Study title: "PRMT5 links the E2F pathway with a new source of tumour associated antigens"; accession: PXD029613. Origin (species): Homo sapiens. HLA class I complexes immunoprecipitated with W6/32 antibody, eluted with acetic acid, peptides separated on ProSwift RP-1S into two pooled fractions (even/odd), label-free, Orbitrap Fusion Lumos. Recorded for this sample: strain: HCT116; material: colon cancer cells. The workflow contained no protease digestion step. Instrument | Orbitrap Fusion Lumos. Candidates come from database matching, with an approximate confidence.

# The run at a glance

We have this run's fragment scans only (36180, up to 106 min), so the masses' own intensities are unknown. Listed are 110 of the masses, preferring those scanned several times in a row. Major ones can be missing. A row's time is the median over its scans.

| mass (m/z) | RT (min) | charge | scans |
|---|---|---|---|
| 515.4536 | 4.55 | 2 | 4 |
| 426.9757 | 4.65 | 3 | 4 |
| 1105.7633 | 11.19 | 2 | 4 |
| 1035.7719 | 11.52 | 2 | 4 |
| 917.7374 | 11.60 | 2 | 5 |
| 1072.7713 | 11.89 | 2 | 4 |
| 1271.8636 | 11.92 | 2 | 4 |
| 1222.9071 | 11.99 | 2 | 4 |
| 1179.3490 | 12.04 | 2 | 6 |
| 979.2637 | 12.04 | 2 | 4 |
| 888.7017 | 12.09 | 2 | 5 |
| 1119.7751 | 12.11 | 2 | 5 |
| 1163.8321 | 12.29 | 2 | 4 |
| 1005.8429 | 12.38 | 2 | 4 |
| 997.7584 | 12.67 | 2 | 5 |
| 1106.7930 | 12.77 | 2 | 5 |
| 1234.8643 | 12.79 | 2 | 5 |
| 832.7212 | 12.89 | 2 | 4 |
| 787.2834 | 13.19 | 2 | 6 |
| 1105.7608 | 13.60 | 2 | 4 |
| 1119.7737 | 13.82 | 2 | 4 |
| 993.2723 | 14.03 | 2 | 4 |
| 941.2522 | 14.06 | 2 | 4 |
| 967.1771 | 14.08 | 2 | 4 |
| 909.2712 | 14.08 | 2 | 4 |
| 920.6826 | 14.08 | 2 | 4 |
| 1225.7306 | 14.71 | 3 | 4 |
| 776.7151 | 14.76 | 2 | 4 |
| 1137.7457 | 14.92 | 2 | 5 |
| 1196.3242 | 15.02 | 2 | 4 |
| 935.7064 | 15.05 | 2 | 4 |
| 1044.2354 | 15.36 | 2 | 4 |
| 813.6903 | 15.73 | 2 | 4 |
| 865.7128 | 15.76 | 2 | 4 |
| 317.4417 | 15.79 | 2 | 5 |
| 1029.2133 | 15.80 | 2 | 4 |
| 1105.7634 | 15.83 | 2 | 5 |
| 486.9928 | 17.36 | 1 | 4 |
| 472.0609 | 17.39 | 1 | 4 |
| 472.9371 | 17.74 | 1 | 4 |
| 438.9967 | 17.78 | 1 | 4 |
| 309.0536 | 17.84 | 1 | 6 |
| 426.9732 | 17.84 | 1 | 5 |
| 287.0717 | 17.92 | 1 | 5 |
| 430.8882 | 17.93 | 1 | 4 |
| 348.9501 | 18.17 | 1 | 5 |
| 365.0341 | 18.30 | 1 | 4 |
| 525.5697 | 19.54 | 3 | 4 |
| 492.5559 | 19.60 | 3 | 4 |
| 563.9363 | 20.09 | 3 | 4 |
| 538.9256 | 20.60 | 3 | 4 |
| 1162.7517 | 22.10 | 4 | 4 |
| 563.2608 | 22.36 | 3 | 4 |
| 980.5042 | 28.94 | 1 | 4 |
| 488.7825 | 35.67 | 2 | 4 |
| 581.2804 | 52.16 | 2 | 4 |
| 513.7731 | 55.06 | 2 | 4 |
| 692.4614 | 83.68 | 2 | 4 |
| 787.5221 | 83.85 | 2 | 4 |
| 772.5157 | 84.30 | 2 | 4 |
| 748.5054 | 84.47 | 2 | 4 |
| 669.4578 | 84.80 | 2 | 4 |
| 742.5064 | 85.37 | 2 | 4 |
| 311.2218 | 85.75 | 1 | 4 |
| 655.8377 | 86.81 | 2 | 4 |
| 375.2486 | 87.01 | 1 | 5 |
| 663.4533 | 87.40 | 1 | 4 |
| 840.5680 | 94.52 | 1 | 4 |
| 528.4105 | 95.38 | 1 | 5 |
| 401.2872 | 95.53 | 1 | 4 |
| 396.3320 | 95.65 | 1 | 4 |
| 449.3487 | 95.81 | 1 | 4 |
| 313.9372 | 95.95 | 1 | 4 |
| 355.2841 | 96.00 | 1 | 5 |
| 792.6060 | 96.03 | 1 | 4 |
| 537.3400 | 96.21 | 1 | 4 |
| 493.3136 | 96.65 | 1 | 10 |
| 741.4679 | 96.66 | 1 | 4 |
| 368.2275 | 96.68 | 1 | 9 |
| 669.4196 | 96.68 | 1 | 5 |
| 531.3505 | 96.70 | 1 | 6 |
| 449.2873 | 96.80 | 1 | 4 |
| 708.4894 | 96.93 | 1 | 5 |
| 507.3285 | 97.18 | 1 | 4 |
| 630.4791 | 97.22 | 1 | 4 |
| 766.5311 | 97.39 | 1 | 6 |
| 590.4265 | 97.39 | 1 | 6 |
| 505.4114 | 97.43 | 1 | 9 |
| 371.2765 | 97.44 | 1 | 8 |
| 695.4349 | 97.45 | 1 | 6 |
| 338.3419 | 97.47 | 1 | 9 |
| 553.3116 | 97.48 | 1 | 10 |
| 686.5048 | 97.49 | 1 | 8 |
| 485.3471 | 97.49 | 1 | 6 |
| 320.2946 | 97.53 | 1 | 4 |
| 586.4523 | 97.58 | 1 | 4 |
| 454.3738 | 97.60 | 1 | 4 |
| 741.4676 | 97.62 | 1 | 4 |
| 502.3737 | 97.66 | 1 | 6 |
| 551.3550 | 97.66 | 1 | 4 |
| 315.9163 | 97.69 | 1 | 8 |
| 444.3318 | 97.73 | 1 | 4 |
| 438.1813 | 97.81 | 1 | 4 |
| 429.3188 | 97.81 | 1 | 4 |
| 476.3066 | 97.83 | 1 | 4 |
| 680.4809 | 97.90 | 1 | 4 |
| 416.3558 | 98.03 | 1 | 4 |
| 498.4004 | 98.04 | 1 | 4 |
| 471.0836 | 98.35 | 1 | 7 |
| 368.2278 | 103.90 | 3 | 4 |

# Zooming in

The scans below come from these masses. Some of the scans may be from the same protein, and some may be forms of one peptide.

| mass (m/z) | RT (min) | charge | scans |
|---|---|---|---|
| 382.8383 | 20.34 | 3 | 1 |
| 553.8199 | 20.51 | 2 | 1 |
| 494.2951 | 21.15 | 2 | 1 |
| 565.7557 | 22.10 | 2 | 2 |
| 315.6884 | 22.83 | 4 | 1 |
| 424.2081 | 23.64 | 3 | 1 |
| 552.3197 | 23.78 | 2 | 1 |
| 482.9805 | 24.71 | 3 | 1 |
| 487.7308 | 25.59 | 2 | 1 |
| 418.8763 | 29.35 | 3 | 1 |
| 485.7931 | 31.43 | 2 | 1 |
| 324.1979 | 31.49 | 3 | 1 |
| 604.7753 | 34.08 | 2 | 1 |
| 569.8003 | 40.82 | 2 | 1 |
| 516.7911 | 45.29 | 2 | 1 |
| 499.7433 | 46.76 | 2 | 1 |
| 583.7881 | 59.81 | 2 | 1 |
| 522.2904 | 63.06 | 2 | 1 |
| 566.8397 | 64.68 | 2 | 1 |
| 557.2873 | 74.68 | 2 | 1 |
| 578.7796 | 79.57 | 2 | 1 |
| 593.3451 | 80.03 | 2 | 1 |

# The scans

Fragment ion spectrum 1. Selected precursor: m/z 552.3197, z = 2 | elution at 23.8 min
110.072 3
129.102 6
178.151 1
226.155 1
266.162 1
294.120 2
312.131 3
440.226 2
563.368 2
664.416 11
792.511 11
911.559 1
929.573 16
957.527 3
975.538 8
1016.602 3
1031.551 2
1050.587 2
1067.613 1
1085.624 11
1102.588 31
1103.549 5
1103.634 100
Interpreted peaks: 563.368 y_4, 664.416 y_5 +T, 792.511 y_6 +K, 929.573 y_7 +H, 1016.602 y_8 +S, 312.131 b_3 +SSH, 440.226 b_4 +K, 957.527 b_8, 129.102 y_1-H2O, 911.559 y_7-H2O, 294.120 b_3-H2O, 1103.634 prec, 110.072 Imm-H
Shortlist:
- SSHKTFRIK (0.99)
Protein: Large ribosomal subunit protein eL39 (RPL39, P62891)

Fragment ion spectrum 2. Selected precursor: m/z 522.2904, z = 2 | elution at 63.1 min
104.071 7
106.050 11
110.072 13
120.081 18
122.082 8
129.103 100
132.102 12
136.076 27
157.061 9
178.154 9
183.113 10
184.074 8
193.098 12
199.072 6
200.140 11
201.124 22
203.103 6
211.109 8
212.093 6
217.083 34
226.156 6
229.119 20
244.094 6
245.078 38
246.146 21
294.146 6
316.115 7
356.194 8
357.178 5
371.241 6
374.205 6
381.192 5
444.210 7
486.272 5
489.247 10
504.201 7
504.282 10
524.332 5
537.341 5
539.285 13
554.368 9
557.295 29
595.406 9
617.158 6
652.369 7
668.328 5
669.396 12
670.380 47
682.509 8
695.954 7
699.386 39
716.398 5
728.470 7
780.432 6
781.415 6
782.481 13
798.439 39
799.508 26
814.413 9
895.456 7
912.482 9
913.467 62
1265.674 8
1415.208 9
Interpreted peaks: 132.102 y_1 +L, 246.146 y_2 +N, 374.205 y_3 +Q, 728.470 y_6 +KLI, 799.508 y_7 +A, 245.078 b_2 +DE, 316.115 b_3 +A, 444.210 b_4 +K, 557.295 b_5 +L, 670.380 b_6 +I, 798.439 b_7 +Q, 912.482 b_8 +N, 229.119 y_2-NH3, 356.194 y_3-H2O, 357.178 y_3-NH3, 782.481 y_7-NH3, 539.285 b_5-H2O, 652.369 b_6-H2O, 780.432 b_7-H2O, 781.415 b_7-NH3, 895.456 b_8-NH3, 217.083 a_2
Shortlist:
- DEAKLIQNL (0.99)
Protein: Unconventional myosin-Vc (MYO5C, Q9NQX4)

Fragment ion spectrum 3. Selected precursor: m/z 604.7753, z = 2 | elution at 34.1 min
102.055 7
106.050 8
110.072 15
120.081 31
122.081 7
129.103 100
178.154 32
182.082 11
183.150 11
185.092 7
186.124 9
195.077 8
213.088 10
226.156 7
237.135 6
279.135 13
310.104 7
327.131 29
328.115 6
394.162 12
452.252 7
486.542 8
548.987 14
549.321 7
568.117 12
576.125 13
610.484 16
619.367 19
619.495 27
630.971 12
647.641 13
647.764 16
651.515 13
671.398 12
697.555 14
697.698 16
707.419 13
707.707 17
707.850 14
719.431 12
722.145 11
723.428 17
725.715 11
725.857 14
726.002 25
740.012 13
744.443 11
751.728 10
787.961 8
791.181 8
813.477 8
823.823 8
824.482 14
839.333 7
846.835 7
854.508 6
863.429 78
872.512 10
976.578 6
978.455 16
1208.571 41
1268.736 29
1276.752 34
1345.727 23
Interpreted peaks: 182.082 y_1 +Y, 452.252 y_4 +AKA, 863.429 y_8, 978.455 y_9 +D, 213.088 b_2-H2O, 328.115 b_3-H2O, 102.055 a_1
Shortlist:
- ETDPDAQAKAY (0.90)
Protein: F-box/WD repeat-containing protein 9 (FBXW9, Q5XUX1)

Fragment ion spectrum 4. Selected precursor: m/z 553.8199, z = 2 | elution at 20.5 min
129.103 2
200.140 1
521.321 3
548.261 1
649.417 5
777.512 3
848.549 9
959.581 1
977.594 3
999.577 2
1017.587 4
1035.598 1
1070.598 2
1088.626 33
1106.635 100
Interpreted peaks: 521.321 y_4, 649.417 y_5 +K, 777.512 y_6 +K, 848.549 y_7 +A, 977.594 y_8 +E, 1017.587 b_8, 200.140 y_2-H2O, 959.581 y_8-H2O, 999.577 b_8-H2O, 1106.635 prec
Shortlist:
- EEAKKFRKA (0.99)
Protein: Actin nucleation-promoting factor WASL (WASL, O00401)

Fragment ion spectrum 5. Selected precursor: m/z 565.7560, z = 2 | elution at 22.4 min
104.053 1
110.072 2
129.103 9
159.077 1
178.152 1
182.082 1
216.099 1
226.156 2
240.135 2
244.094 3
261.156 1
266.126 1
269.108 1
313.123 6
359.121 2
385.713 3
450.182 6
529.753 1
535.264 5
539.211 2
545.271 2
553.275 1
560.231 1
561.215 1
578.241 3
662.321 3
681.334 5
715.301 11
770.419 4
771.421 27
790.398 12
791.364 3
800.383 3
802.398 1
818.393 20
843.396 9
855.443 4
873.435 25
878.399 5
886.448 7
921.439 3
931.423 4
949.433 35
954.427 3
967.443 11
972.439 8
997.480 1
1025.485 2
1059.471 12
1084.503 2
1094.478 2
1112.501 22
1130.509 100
Interpreted peaks: 182.082 y_1 +Y, 313.123 y_2 +M, 450.182 y_3 +H, 578.241 y_4 +Q, 715.301 y_5 +H, 843.396 y_6 +K, 972.439 y_7 +E, 1059.471 y_8 +S, 159.077 b_2 +AS, 553.275 b_5 +EKH, 681.334 b_6 +Q, 818.393 b_7 +H, 949.433 b_8 +M, 560.231 y_4-H2O, 561.215 y_4-NH3, 954.427 y_7-H2O, 535.264 b_5-H2O, 800.383 b_7-H2O, 931.423 b_8-H2O, 790.398 a_7, 921.439 a_8, 1130.509 prec, 104.053 Imm-M, 110.072 Imm-H
Shortlist:
- ASEKHQHMY (0.99)
Protein: Carnitine O-palmitoyltransferase 1, liver isoform (CPT1A, P50416)

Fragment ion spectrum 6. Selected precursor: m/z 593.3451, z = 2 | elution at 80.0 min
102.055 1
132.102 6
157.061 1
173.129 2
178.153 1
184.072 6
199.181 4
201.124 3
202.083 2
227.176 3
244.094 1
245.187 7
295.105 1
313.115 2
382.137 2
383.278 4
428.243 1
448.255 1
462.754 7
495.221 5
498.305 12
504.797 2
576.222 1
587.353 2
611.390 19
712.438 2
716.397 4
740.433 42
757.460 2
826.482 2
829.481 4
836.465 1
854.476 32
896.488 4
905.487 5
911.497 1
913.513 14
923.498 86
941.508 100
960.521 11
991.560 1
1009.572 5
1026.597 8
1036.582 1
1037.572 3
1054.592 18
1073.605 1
Interpreted peaks: 132.102 y_1 +L, 245.187 y_2 +L, 383.278 b_3 +RLL, 498.305 b_4 +D, 611.390 b_5 +L, 740.433 b_6 +E, 854.476 b_7 +N, 941.508 b_8 +S, 1054.592 b_9 +L, 227.176 y_2-H2O, 836.465 b_7-H2O, 923.498 b_8-H2O, 1036.582 b_9-H2O, 1037.572 b_9-NH3, 712.438 a_6, 826.482 a_7, 913.513 a_8, 1026.597 a_9, 173.129 internal-SL-CO, 184.072 internal-NS-H2O, 201.124 internal-SL, 202.083 internal-NS, 244.094 internal-EN, 102.055 Imm-E
Shortlist:
- RLLDLENSLL (0.99)
Protein: PX domain-containing protein kinase-like protein (PXK, Q7Z7A4)

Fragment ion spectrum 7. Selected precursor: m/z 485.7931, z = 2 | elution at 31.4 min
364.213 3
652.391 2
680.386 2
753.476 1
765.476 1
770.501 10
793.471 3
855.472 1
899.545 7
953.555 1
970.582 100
Interpreted peaks: 770.501 y_7, 899.545 y_8 +E, 753.476 y_7-NH3, 680.386 b_6-NH3, 793.471 b_7-NH3, 970.582 prec
Shortlist:
- AEARRILAA (0.90)
Protein: Protein tyrosine phosphatase domain-containing protein 1 (PTPDC1, A2A3K4)

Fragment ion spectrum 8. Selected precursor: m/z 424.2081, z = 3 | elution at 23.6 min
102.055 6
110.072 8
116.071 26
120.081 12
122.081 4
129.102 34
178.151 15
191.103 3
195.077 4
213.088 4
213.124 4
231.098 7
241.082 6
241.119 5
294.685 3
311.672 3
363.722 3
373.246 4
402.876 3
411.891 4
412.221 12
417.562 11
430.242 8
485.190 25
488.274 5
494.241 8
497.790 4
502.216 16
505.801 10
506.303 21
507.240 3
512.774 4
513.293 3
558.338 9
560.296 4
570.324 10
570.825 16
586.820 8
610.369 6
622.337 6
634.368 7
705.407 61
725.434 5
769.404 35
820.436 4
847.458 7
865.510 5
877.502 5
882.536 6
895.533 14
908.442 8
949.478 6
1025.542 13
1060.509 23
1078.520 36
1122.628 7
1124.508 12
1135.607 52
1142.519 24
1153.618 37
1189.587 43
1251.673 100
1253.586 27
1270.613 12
Interpreted peaks: 191.103 y_2 +TA, 494.241 y_4 +RM(ox), 622.337 y_5 +K, 311.672 y_5(2+), 769.404 y_6 +F, 507.240 y_8(2+) +ED, 1142.519 y_9 +E, 502.216 b_4, 430.242 y_4-CH4SO, 558.338 y_5-CH4SO, 705.407 y_6-CH4SO, 820.436 y_7-CH4SO, 949.478 y_8-CH4SO, 1078.520 y_9-CH4SO, 1124.508 y_9-H2O, 241.119 b_2-NH3, 485.190 b_4-NH3, 402.876 prec-CH4SO(3+), 1270.613 prec, 102.055 Imm-E, 120.081 Imm-F
Shortlist:
- KEEDFKRM(ox)TA (0.99)
Protein: Carnitine O-palmitoyltransferase 1, liver isoform (CPT1A, P50416)

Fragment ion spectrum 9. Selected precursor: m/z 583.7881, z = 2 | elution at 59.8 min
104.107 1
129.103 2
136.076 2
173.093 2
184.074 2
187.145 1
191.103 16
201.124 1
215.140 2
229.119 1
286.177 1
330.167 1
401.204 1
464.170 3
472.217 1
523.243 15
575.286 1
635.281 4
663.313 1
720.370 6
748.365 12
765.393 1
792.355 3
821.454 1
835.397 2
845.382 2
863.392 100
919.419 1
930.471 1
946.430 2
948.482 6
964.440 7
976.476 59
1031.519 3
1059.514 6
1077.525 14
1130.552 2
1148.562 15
Interpreted peaks: 191.103 y_2 +TA, 472.217 b_4, 635.281 b_5 +Y, 748.365 b_6 +L, 863.392 b_7 +D, 976.476 b_8 +L, 1077.525 b_9 +T, 286.177 y_3-H2O, 401.204 y_4-H2O, 948.482 y_8-H2O, 845.382 b_7-H2O, 1059.514 b_9-H2O, 173.093 a_2, 720.370 a_6, 835.397 a_7, 187.145 internal-LT-CO, 201.124 internal-LD-CO, 215.140 internal-LT, 229.119 internal-LD, 330.167 internal-DLT, 136.076 Imm-Y
Shortlist:
- AERDYLDLTA (0.99)
Protein: UDP-glucose:glycoprotein glucosyltransferase 1 (UGGT1, Q9NYU2)

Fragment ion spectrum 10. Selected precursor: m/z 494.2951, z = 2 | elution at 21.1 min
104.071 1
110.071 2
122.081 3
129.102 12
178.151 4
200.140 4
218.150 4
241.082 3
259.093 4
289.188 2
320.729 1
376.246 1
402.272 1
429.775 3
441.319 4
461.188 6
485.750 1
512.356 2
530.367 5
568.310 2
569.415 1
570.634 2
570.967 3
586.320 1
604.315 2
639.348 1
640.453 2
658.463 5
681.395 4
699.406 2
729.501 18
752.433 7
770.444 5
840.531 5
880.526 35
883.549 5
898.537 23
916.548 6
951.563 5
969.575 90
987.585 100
Interpreted peaks: 218.150 y_2 +KA, 289.188 y_3 +A, 402.272 y_4 +I, 530.367 y_5 +K, 658.463 y_6 +K, 729.501 y_7 +A, 429.775 y_8(2+) +E, 259.093 b_2 +EE, 586.320 b_5 +AKK, 699.406 b_6 +I, 770.444 b_7 +A, 898.537 b_8 +K, 200.140 y_2-H2O, 840.531 y_8-H2O, 241.082 b_2-H2O, 568.310 b_5-H2O, 681.395 b_6-H2O, 752.433 b_7-H2O, 880.526 b_8-H2O, 987.585 prec, 441.319 internal-AKKI
Shortlist:
- EEAKKIAKA (0.99)
Protein: Protein O-glucosyltransferase 2 (POGLUT2, Q6UW63)

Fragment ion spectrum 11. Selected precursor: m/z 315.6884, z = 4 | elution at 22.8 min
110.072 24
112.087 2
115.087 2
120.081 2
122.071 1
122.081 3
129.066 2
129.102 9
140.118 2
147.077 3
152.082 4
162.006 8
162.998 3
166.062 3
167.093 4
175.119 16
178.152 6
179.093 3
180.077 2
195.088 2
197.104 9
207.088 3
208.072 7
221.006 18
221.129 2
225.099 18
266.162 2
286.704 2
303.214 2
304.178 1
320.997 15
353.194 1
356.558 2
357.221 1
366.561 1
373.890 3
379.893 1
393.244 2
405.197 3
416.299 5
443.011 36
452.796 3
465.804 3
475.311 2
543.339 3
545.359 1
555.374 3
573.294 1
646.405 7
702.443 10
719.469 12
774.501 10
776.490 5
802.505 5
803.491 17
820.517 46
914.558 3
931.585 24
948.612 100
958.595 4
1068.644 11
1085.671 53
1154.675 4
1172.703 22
Against scan 1, the neutral mass is about 156.10 Da heavier. Shifted by that mass: that scan's y_4 to 719.469 (y_5 here), y_5 to 820.517 (y_6 here), y_6 to 948.612 (y_7 here), y_7 to 1085.671 (y_8 here), y_8 to 1172.703 (y_9 here).
Interpreted peaks: 175.119 y_1 +R, 303.214 y_2 +K, 416.299 y_3 +I, 286.704 y_4(2+) +R, 719.469 y_5 +F, 820.517 y_6 +T, 948.612 y_7 +K, 1085.671 y_8 +H, 543.339 y_8(2+), 1172.703 y_9 +S, 555.374 y_4-NH3, 702.443 y_5-NH3, 802.505 y_6-H2O, 803.491 y_6-NH3, 931.585 y_7-NH3, 465.804 y_7-H2O(2+), 1068.644 y_8-NH3, 147.077 a_2, 197.104 internal-SH-CO, 207.088 internal-SH-H2O, 225.099 internal-SH, 266.162 internal-HK, 304.178 internal-FR, 353.194 internal-SHK, 545.359 internal-FRIK, 110.072 Imm-H, 112.087 Imm-R-NH3, 120.081 Imm-F
Shortlist:
- SSHKTFRIKR (0.99)
Protein: Large ribosomal subunit protein eL39 (RPL39, P62891)

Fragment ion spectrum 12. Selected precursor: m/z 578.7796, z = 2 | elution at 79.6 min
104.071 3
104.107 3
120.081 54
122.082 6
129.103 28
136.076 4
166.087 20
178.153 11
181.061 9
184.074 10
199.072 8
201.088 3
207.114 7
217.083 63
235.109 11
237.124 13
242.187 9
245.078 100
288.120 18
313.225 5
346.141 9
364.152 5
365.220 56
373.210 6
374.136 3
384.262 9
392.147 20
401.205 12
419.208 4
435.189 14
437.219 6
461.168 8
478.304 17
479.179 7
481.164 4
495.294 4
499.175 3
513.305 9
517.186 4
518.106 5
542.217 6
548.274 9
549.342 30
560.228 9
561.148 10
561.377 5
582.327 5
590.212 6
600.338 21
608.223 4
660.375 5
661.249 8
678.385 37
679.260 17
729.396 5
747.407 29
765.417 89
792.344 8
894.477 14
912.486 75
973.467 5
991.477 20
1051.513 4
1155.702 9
Interpreted peaks: 166.087 y_1 +F, 237.124 y_2 +A, 365.220 y_3 +K, 478.304 y_4 +I, 549.342 y_5 +A, 678.385 y_6 +E, 765.417 y_7 +S, 912.486 y_8 +F, 245.078 b_2 +DE, 392.147 b_3 +F, 479.179 b_4 +S, 608.223 b_5 +E, 679.260 b_6 +A, 792.344 b_7 +I, 991.477 b_9 +KA, 660.375 y_6-H2O, 747.407 y_7-H2O, 894.477 y_8-H2O, 374.136 b_3-H2O, 461.168 b_4-H2O, 590.212 b_5-H2O, 661.249 b_6-H2O, 973.467 b_9-H2O, 217.083 a_2, 364.152 a_3, 201.088 internal-EA, 207.114 internal-FS-CO, 235.109 internal-FS, 242.187 internal-IK, 288.120 internal-SEA, 313.225 internal-AIK, 384.262 internal-AIKA, 401.205 internal-SEAI, 435.189 internal-FSEA, 120.081 Imm-F
Shortlist:
- DEFSEAIKAF (0.99)
Protein: EH domain-containing protein 4 (EHD4, Q9H223)

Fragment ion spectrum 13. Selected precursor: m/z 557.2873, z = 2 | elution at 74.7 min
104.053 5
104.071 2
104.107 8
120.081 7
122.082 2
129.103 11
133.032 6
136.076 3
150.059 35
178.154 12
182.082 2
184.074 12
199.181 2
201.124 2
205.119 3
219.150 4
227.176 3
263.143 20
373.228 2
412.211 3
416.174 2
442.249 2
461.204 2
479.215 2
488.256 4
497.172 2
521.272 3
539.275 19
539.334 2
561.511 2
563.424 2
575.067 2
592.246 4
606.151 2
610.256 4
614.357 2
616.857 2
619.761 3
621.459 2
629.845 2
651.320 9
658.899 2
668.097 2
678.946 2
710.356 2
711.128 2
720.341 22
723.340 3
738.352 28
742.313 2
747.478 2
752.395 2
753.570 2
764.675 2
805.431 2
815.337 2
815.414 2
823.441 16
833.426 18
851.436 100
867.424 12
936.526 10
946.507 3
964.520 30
Interpreted peaks: 150.059 y_1 +M, 263.143 y_2 +L, 373.228 b_3 +KIM, 488.256 b_4 +D, 651.320 b_5 +Y, 738.352 b_6 +S, 851.436 b_7 +L, 964.520 b_8 +L, 723.340 y_6-H2O, 720.341 b_6-H2O, 833.426 b_7-H2O, 946.507 b_8-H2O, 710.356 a_6, 823.441 a_7, 936.526 a_8, 199.181 internal-LL-CO, 201.124 internal-SL, 227.176 internal-LL, 479.215 internal-DYSL, 497.172 internal-MDYS, 104.053 Imm-M, 136.076 Imm-Y
Shortlist:
- KIMDYSLLM (0.99)
Protein: Putative PIP5K1A and PSMD4-like protein (PIPSL, A2A3N6) (or a close relative)

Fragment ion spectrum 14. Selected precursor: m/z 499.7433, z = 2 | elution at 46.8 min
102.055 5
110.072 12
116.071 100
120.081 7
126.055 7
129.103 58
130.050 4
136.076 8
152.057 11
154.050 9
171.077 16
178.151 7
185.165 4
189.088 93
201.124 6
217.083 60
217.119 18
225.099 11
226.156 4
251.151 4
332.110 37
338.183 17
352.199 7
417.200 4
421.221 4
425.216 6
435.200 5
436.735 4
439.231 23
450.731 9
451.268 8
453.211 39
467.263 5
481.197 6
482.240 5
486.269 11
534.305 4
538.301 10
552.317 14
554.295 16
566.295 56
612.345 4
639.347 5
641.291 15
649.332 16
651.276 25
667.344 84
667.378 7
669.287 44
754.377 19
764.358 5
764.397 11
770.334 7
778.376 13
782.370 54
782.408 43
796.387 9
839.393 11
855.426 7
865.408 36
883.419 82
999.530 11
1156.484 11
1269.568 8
Interpreted peaks: 116.071 y_1 +P, 217.119 y_2 +T, 467.263 y_4 +HI, 554.295 y_5 +S, 667.378 y_6 +I, 782.408 y_7 +D, 217.083 b_2 +SE, 332.110 b_3 +D, 669.287 b_6 +ISH, 782.370 b_7 +I, 883.419 b_8 +T, 764.397 y_7-H2O, 651.276 b_6-H2O, 764.358 b_7-H2O, 865.408 b_8-H2O, 189.088 a_2, 641.291 a_6, 754.377 a_7, 855.426 a_8, 201.124 internal-IS, 225.099 internal-SH, 251.151 internal-HI, 338.183 internal-ISH, 352.199 internal-HIT, 439.231 internal-SHIT, 451.268 internal-ISHI, 453.211 internal-DISH, 102.055 Imm-E, 110.072 Imm-H
Shortlist:
- SEDISHITP (0.99)
Protein: ADP-ribosylation factor-like protein 3 (ARL3, P36405)

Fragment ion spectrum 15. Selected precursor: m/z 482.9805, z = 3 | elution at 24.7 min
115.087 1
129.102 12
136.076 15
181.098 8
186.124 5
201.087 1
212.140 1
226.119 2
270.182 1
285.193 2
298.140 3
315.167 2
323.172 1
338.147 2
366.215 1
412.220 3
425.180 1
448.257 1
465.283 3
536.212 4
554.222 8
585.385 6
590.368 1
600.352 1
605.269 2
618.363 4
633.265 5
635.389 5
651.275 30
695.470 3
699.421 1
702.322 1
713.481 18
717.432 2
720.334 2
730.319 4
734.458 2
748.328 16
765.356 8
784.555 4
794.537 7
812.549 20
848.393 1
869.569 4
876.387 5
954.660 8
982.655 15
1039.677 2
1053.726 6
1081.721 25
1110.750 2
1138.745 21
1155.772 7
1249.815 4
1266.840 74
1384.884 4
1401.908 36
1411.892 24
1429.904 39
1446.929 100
Interpreted peaks: 181.098 y_1 +Y-(amid), 366.215 y_3 +GK, 465.283 y_4 +V, 635.389 y_6 +GI, 734.458 y_7 +V, 585.385 b_5, 713.481 b_6 +K, 812.549 b_7 +V, 869.569 b_8 +G, 982.655 b_9 +I, 1081.721 b_10 +V, 1138.745 b_11 +G, 1266.840 b_12 +K, 448.257 y_4-NH3, 618.363 y_6-NH3, 717.432 y_7-NH3, 695.470 b_6-H2O, 794.537 b_7-H2O, 1249.815 b_12-NH3, 784.555 a_7, 954.660 a_9, 1053.726 a_10, 1110.750 a_11, 1446.929 prec, 270.182 internal-VGI, 285.193 internal-KVG, 136.076 Imm-Y
Shortlist:
- AKRTKKVGIVGKY-(amid) (0.99)
Protein: Large ribosomal subunit protein eL43 (RPL37A, P61513)
Probably mixed in: AEHSEPPQA, charge 2, m/z 483.22; its peaks: 201.087 b_2, 315.167 y_3, 338.147 b_3, 412.220 y_4, 425.180 b_4, 554.222 b_5, 651.275 b_6, 748.328 b_7, 765.356 y_7, 876.387 b_8

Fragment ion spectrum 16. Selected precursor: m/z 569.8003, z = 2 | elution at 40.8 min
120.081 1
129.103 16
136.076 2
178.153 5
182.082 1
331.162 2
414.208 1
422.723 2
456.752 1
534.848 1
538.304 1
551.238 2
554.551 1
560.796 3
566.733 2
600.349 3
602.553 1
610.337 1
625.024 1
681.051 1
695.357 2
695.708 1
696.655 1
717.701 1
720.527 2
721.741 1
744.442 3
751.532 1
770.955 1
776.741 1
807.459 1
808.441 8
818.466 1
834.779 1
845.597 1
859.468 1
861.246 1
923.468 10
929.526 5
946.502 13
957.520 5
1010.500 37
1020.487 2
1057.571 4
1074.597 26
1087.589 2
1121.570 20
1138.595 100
Interpreted peaks: 182.082 y_1 +Y, 695.357 y_5, 808.441 y_6 +L, 923.468 y_7 +D, 1010.500 y_8 +S, 331.162 b_3 +KSD, 600.349 b_5 +LR, 422.723 b_7(2+) +PM(ox), 957.520 b_8 +L, 744.442 y_6-CH4SO, 859.468 y_7-CH4SO, 946.502 y_8-CH4SO, 414.208 b_7-NH3(2+), 929.526 a_8, 560.796 prec-H2O(2+), 1138.595 prec, 136.076 Imm-Y
Shortlist:
- KSDLRPM(ox)LY (0.99)
Protein: Importin-11 (IPO11, Q9UI26)

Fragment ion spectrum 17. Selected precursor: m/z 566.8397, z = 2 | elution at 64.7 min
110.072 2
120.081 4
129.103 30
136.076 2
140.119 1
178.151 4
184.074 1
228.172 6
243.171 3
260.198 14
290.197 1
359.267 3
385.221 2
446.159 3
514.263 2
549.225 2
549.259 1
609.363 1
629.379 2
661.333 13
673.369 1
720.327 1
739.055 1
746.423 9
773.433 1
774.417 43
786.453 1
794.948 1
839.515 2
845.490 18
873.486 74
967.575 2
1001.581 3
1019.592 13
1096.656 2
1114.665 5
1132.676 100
Interpreted peaks: 260.198 y_2 +KL, 359.267 y_3 +V, 385.221 b_3 +RID, 514.263 b_4 +E, 661.333 b_5 +F, 774.417 b_6 +I, 873.486 b_7 +V, 1001.581 b_8 +K, 243.171 y_2-NH3, 746.423 a_6, 845.490 a_7, 1132.676 prec, 228.172 internal-VK, 120.081 Imm-F
Shortlist:
- RIDEFIVKL (0.55)
- LRDEFLVKI (0.35)
More than one sequence is compatible with the scan.

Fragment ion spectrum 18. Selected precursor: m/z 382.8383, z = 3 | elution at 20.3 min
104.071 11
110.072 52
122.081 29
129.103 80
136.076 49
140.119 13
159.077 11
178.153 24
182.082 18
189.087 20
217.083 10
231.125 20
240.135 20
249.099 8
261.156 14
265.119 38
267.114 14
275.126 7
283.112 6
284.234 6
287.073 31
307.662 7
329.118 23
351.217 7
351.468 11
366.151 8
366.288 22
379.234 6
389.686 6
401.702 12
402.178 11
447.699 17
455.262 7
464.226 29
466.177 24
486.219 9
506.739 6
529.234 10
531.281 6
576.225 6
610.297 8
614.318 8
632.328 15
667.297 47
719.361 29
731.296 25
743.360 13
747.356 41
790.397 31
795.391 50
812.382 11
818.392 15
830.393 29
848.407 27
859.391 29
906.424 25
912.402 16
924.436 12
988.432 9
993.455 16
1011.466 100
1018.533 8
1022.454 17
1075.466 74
Relative to scan 5, the neutral mass is about 16.00 Da heavier. The peaks in common include that scan's b_2, b_7 and y_1. Shifted by that mass: that scan's y_2 to 329.118, y_3 to 466.177, y_5 to 731.296, y_6 to 859.391, y_7 to 988.432.
Interpreted peaks: 182.082 y_1 +Y, 329.118 y_2 +M(ox), 466.177 y_3 +H, 731.296 y_5 +HQ, 366.151 y_5(2+), 859.391 y_6 +K, 988.432 y_7 +E, 1075.466 y_8 +S, 159.077 b_2 +AS, 818.392 b_7, 265.119 y_2-CH4SO, 402.178 y_3-CH4SO, 576.225 y_4-H2O, 667.297 y_5-CH4SO, 795.391 y_6-CH4SO, 924.436 y_7-CH4SO, 1011.466 y_8-CH4SO, 529.234 y_8-H2O(2+), 790.397 a_7, 531.281 internal-KHQH, 110.072 Imm-H, 136.076 Imm-Y
Shortlist:
- ASEKHQHM(ox)Y (0.99)
Protein: Carnitine O-palmitoyltransferase 1, liver isoform (CPT1A, P50416)

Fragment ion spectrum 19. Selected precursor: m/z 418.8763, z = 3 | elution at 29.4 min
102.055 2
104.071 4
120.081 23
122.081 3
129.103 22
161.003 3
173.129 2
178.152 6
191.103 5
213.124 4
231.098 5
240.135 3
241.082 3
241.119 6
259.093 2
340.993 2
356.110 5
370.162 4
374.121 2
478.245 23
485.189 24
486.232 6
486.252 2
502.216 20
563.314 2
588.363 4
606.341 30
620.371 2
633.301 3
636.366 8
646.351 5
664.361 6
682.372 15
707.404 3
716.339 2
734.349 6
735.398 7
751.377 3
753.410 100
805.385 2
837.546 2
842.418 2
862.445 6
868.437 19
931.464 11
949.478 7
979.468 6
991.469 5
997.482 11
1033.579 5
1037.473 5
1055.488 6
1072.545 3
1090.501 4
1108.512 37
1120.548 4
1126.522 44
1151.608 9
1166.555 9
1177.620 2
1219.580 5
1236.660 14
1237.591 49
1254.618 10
Relative to scan 8, the neutral mass is about 16.00 Da lighter. The peaks in common include scan 8's b_4 and y_2. Moved by the same mass: scan 8's y_4 to 478.245, y_5 to 606.341, y_6 to 753.410, y_9 to 1126.522.
Interpreted peaks: 191.103 y_2 +TA, 478.245 y_4 +RM, 606.341 y_5 +K, 753.410 y_6 +F, 868.437 y_7 +D, 997.482 y_8 +E, 1126.522 y_9 +E, 502.216 b_4, 735.398 y_6-H2O, 979.468 y_8-H2O, 1108.512 y_9-H2O, 240.135 b_2-H2O, 241.119 b_2-NH3, 370.162 b_3-NH3, 485.189 b_4-NH3, 1254.618 prec, 231.098 internal-EE-CO, 241.082 internal-EE-H2O, 259.093 internal-EE, 356.110 internal-EED-H2O, 374.121 internal-EED, 563.314 internal-FKRM, 102.055 Imm-E, 120.081 Imm-F
Shortlist:
- KEEDFKRMTA (0.99)
Protein: Carnitine O-palmitoyltransferase 1, liver isoform (CPT1A, P50416)

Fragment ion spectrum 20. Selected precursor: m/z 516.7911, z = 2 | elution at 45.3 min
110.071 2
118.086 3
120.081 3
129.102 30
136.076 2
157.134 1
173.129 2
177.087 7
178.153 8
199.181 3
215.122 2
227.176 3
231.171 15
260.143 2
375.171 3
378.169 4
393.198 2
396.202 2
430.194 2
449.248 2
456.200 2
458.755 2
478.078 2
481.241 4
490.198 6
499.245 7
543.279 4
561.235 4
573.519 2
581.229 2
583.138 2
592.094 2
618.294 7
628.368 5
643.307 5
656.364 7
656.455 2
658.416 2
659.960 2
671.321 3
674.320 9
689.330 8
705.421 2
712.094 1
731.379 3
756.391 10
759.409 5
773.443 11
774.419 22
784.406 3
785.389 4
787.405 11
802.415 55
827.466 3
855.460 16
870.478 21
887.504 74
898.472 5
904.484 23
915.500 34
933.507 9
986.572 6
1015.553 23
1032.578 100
Interpreted peaks: 118.086 y_1 +V, 231.171 y_2 +L, 658.416 y_6, 773.443 y_7 +D, 904.484 y_8 +M, 260.143 b_2 +KM, 375.171 b_3 +D, 490.198 b_4 +D, 618.294 b_5 +K, 689.330 b_6 +A, 802.415 b_7 +L, 915.500 b_8 +L, 671.321 b_6-H2O, 784.406 b_7-H2O, 785.389 b_7-NH3, 393.198 b_7-NH3(2+), 898.472 b_8-NH3, 449.248 b_8-H2O(2+), 774.419 a_7, 887.504 a_8, 1032.578 prec, 430.194 internal-DDKA
Shortlist:
- KMDDKALLV (0.99)
Protein: 26S proteasome non-ATPase regulatory subunit 11 (PSMD11, O00231)

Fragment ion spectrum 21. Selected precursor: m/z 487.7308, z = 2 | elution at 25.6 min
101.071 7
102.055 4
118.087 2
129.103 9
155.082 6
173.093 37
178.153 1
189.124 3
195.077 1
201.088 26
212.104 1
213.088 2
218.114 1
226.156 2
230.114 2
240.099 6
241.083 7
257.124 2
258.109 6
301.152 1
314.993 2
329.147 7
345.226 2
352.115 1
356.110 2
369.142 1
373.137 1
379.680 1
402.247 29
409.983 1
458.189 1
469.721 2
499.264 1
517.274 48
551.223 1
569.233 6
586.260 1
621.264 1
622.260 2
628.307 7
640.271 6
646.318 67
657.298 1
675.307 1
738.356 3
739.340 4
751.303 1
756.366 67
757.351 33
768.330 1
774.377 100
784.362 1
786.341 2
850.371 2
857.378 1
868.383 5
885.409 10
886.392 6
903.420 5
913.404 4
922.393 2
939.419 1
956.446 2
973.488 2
Interpreted peaks: 173.093 y_2 +PG, 517.274 y_5 +TRS, 646.318 y_6 +E, 774.377 y_8 +GA, 201.088 b_2 +EA, 258.109 b_3 +G, 329.147 b_4 +A, 458.189 b_5 +E, 155.082 y_2-H2O, 499.264 y_5-H2O, 628.307 y_6-H2O, 756.366 y_8-H2O, 757.351 y_8-NH3, 240.099 b_3-H2O, 784.362 b_8-H2O, 102.055 a_1, 230.114 a_3, 301.152 a_4
Shortlist:
- EAGAETRSPG (0.90)
- EAQEDVRQ (0.05)
More than one sequence is compatible with the scan.

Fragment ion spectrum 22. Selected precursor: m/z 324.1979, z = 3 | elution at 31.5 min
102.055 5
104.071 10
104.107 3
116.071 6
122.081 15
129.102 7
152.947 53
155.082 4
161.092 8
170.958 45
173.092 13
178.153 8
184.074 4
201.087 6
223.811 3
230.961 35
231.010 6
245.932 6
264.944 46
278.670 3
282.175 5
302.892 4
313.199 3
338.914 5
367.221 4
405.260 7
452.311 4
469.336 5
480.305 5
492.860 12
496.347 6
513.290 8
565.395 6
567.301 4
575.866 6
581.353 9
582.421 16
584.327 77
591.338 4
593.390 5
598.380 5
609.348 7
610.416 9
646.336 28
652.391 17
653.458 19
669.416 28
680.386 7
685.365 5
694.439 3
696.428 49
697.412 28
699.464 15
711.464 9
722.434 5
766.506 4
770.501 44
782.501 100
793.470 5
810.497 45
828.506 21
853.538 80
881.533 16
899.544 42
Interpreted peaks: 161.092 y_2 +AA, 699.464 y_6, 770.501 y_7 +A, 899.544 y_8 +E, 201.087 b_2 +AE, 584.327 b_5 +ARR, 697.412 b_6 +I, 810.497 b_7 +L, 881.533 b_8 +A, 567.301 b_5-NH3, 680.386 b_6-NH3, 793.470 b_7-NH3, 173.092 a_2, 669.416 a_6, 782.501 a_7, 853.538 a_8, 513.290 internal-EARR, 102.055 Imm-E
Shortlist:
- AEARRILAA (0.99)
Protein: Protein tyrosine phosphatase domain-containing protein 1 (PTPDC1, A2A3K4)

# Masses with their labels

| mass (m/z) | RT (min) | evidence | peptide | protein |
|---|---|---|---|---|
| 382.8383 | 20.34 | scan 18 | ASEKHQHM(ox)Y | CPT1A |
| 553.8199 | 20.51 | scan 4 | EEAKKFRKA | WASL |
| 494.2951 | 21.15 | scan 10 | EEAKKIAKA | POGLUT2 |
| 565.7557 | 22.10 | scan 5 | ASEKHQHMY | CPT1A |
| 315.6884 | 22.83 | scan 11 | SSHKTFRIKR | RPL39 |
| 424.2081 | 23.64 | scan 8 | KEEDFKRM(ox)TA | CPT1A |
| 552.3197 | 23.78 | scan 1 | SSHKTFRIK | RPL39 |
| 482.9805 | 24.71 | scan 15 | AKRTKKVGIVGKY-(amid) | RPL37A |
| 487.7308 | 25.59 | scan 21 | EAGAETRSPG | - |
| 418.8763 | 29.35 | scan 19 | KEEDFKRMTA | CPT1A |
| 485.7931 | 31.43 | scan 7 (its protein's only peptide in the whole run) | AEARRILAA | PTPDC1 (rests on one peptide) |
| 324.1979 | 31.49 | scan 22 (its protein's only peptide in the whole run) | AEARRILAA | PTPDC1 (rests on one peptide) |
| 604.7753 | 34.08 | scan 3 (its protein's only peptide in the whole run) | ETDPDAQAKAY | FBXW9 (rests on one peptide) |
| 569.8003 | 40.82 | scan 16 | KSDLRPM(ox)LY | IPO11 |
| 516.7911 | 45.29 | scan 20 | KMDDKALLV | PSMD11 |
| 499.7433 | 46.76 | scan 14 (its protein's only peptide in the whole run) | SEDISHITP | ARL3 (rests on one peptide) |
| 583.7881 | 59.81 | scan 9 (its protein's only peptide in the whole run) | AERDYLDLTA | UGGT1 (rests on one peptide) |
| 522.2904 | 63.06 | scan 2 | DEAKLIQNL | MYO5C |
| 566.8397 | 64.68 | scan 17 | RIDEFIVKL (uncertain) | - |
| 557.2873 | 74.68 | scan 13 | KIMDYSLLM | PIPSL (or a close relative) |
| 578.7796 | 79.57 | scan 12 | DEFSEAIKAF | EHD4 |
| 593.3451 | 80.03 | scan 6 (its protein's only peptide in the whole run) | RLLDLENSLL | PXK (rests on one peptide) |

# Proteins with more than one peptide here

- Scans 1 and 11: 2 peptides of Large ribosomal subunit protein eL39 (RPL39, P62891). These scans cover residues 2-11 of its 51 residues.
- Scans 5, 8, 18 and 19: 2 peptides of Carnitine O-palmitoyltransferase 1, liver isoform (CPT1A, P50416). These scans cover residues 195-204 and 636-644 of its 773 residues.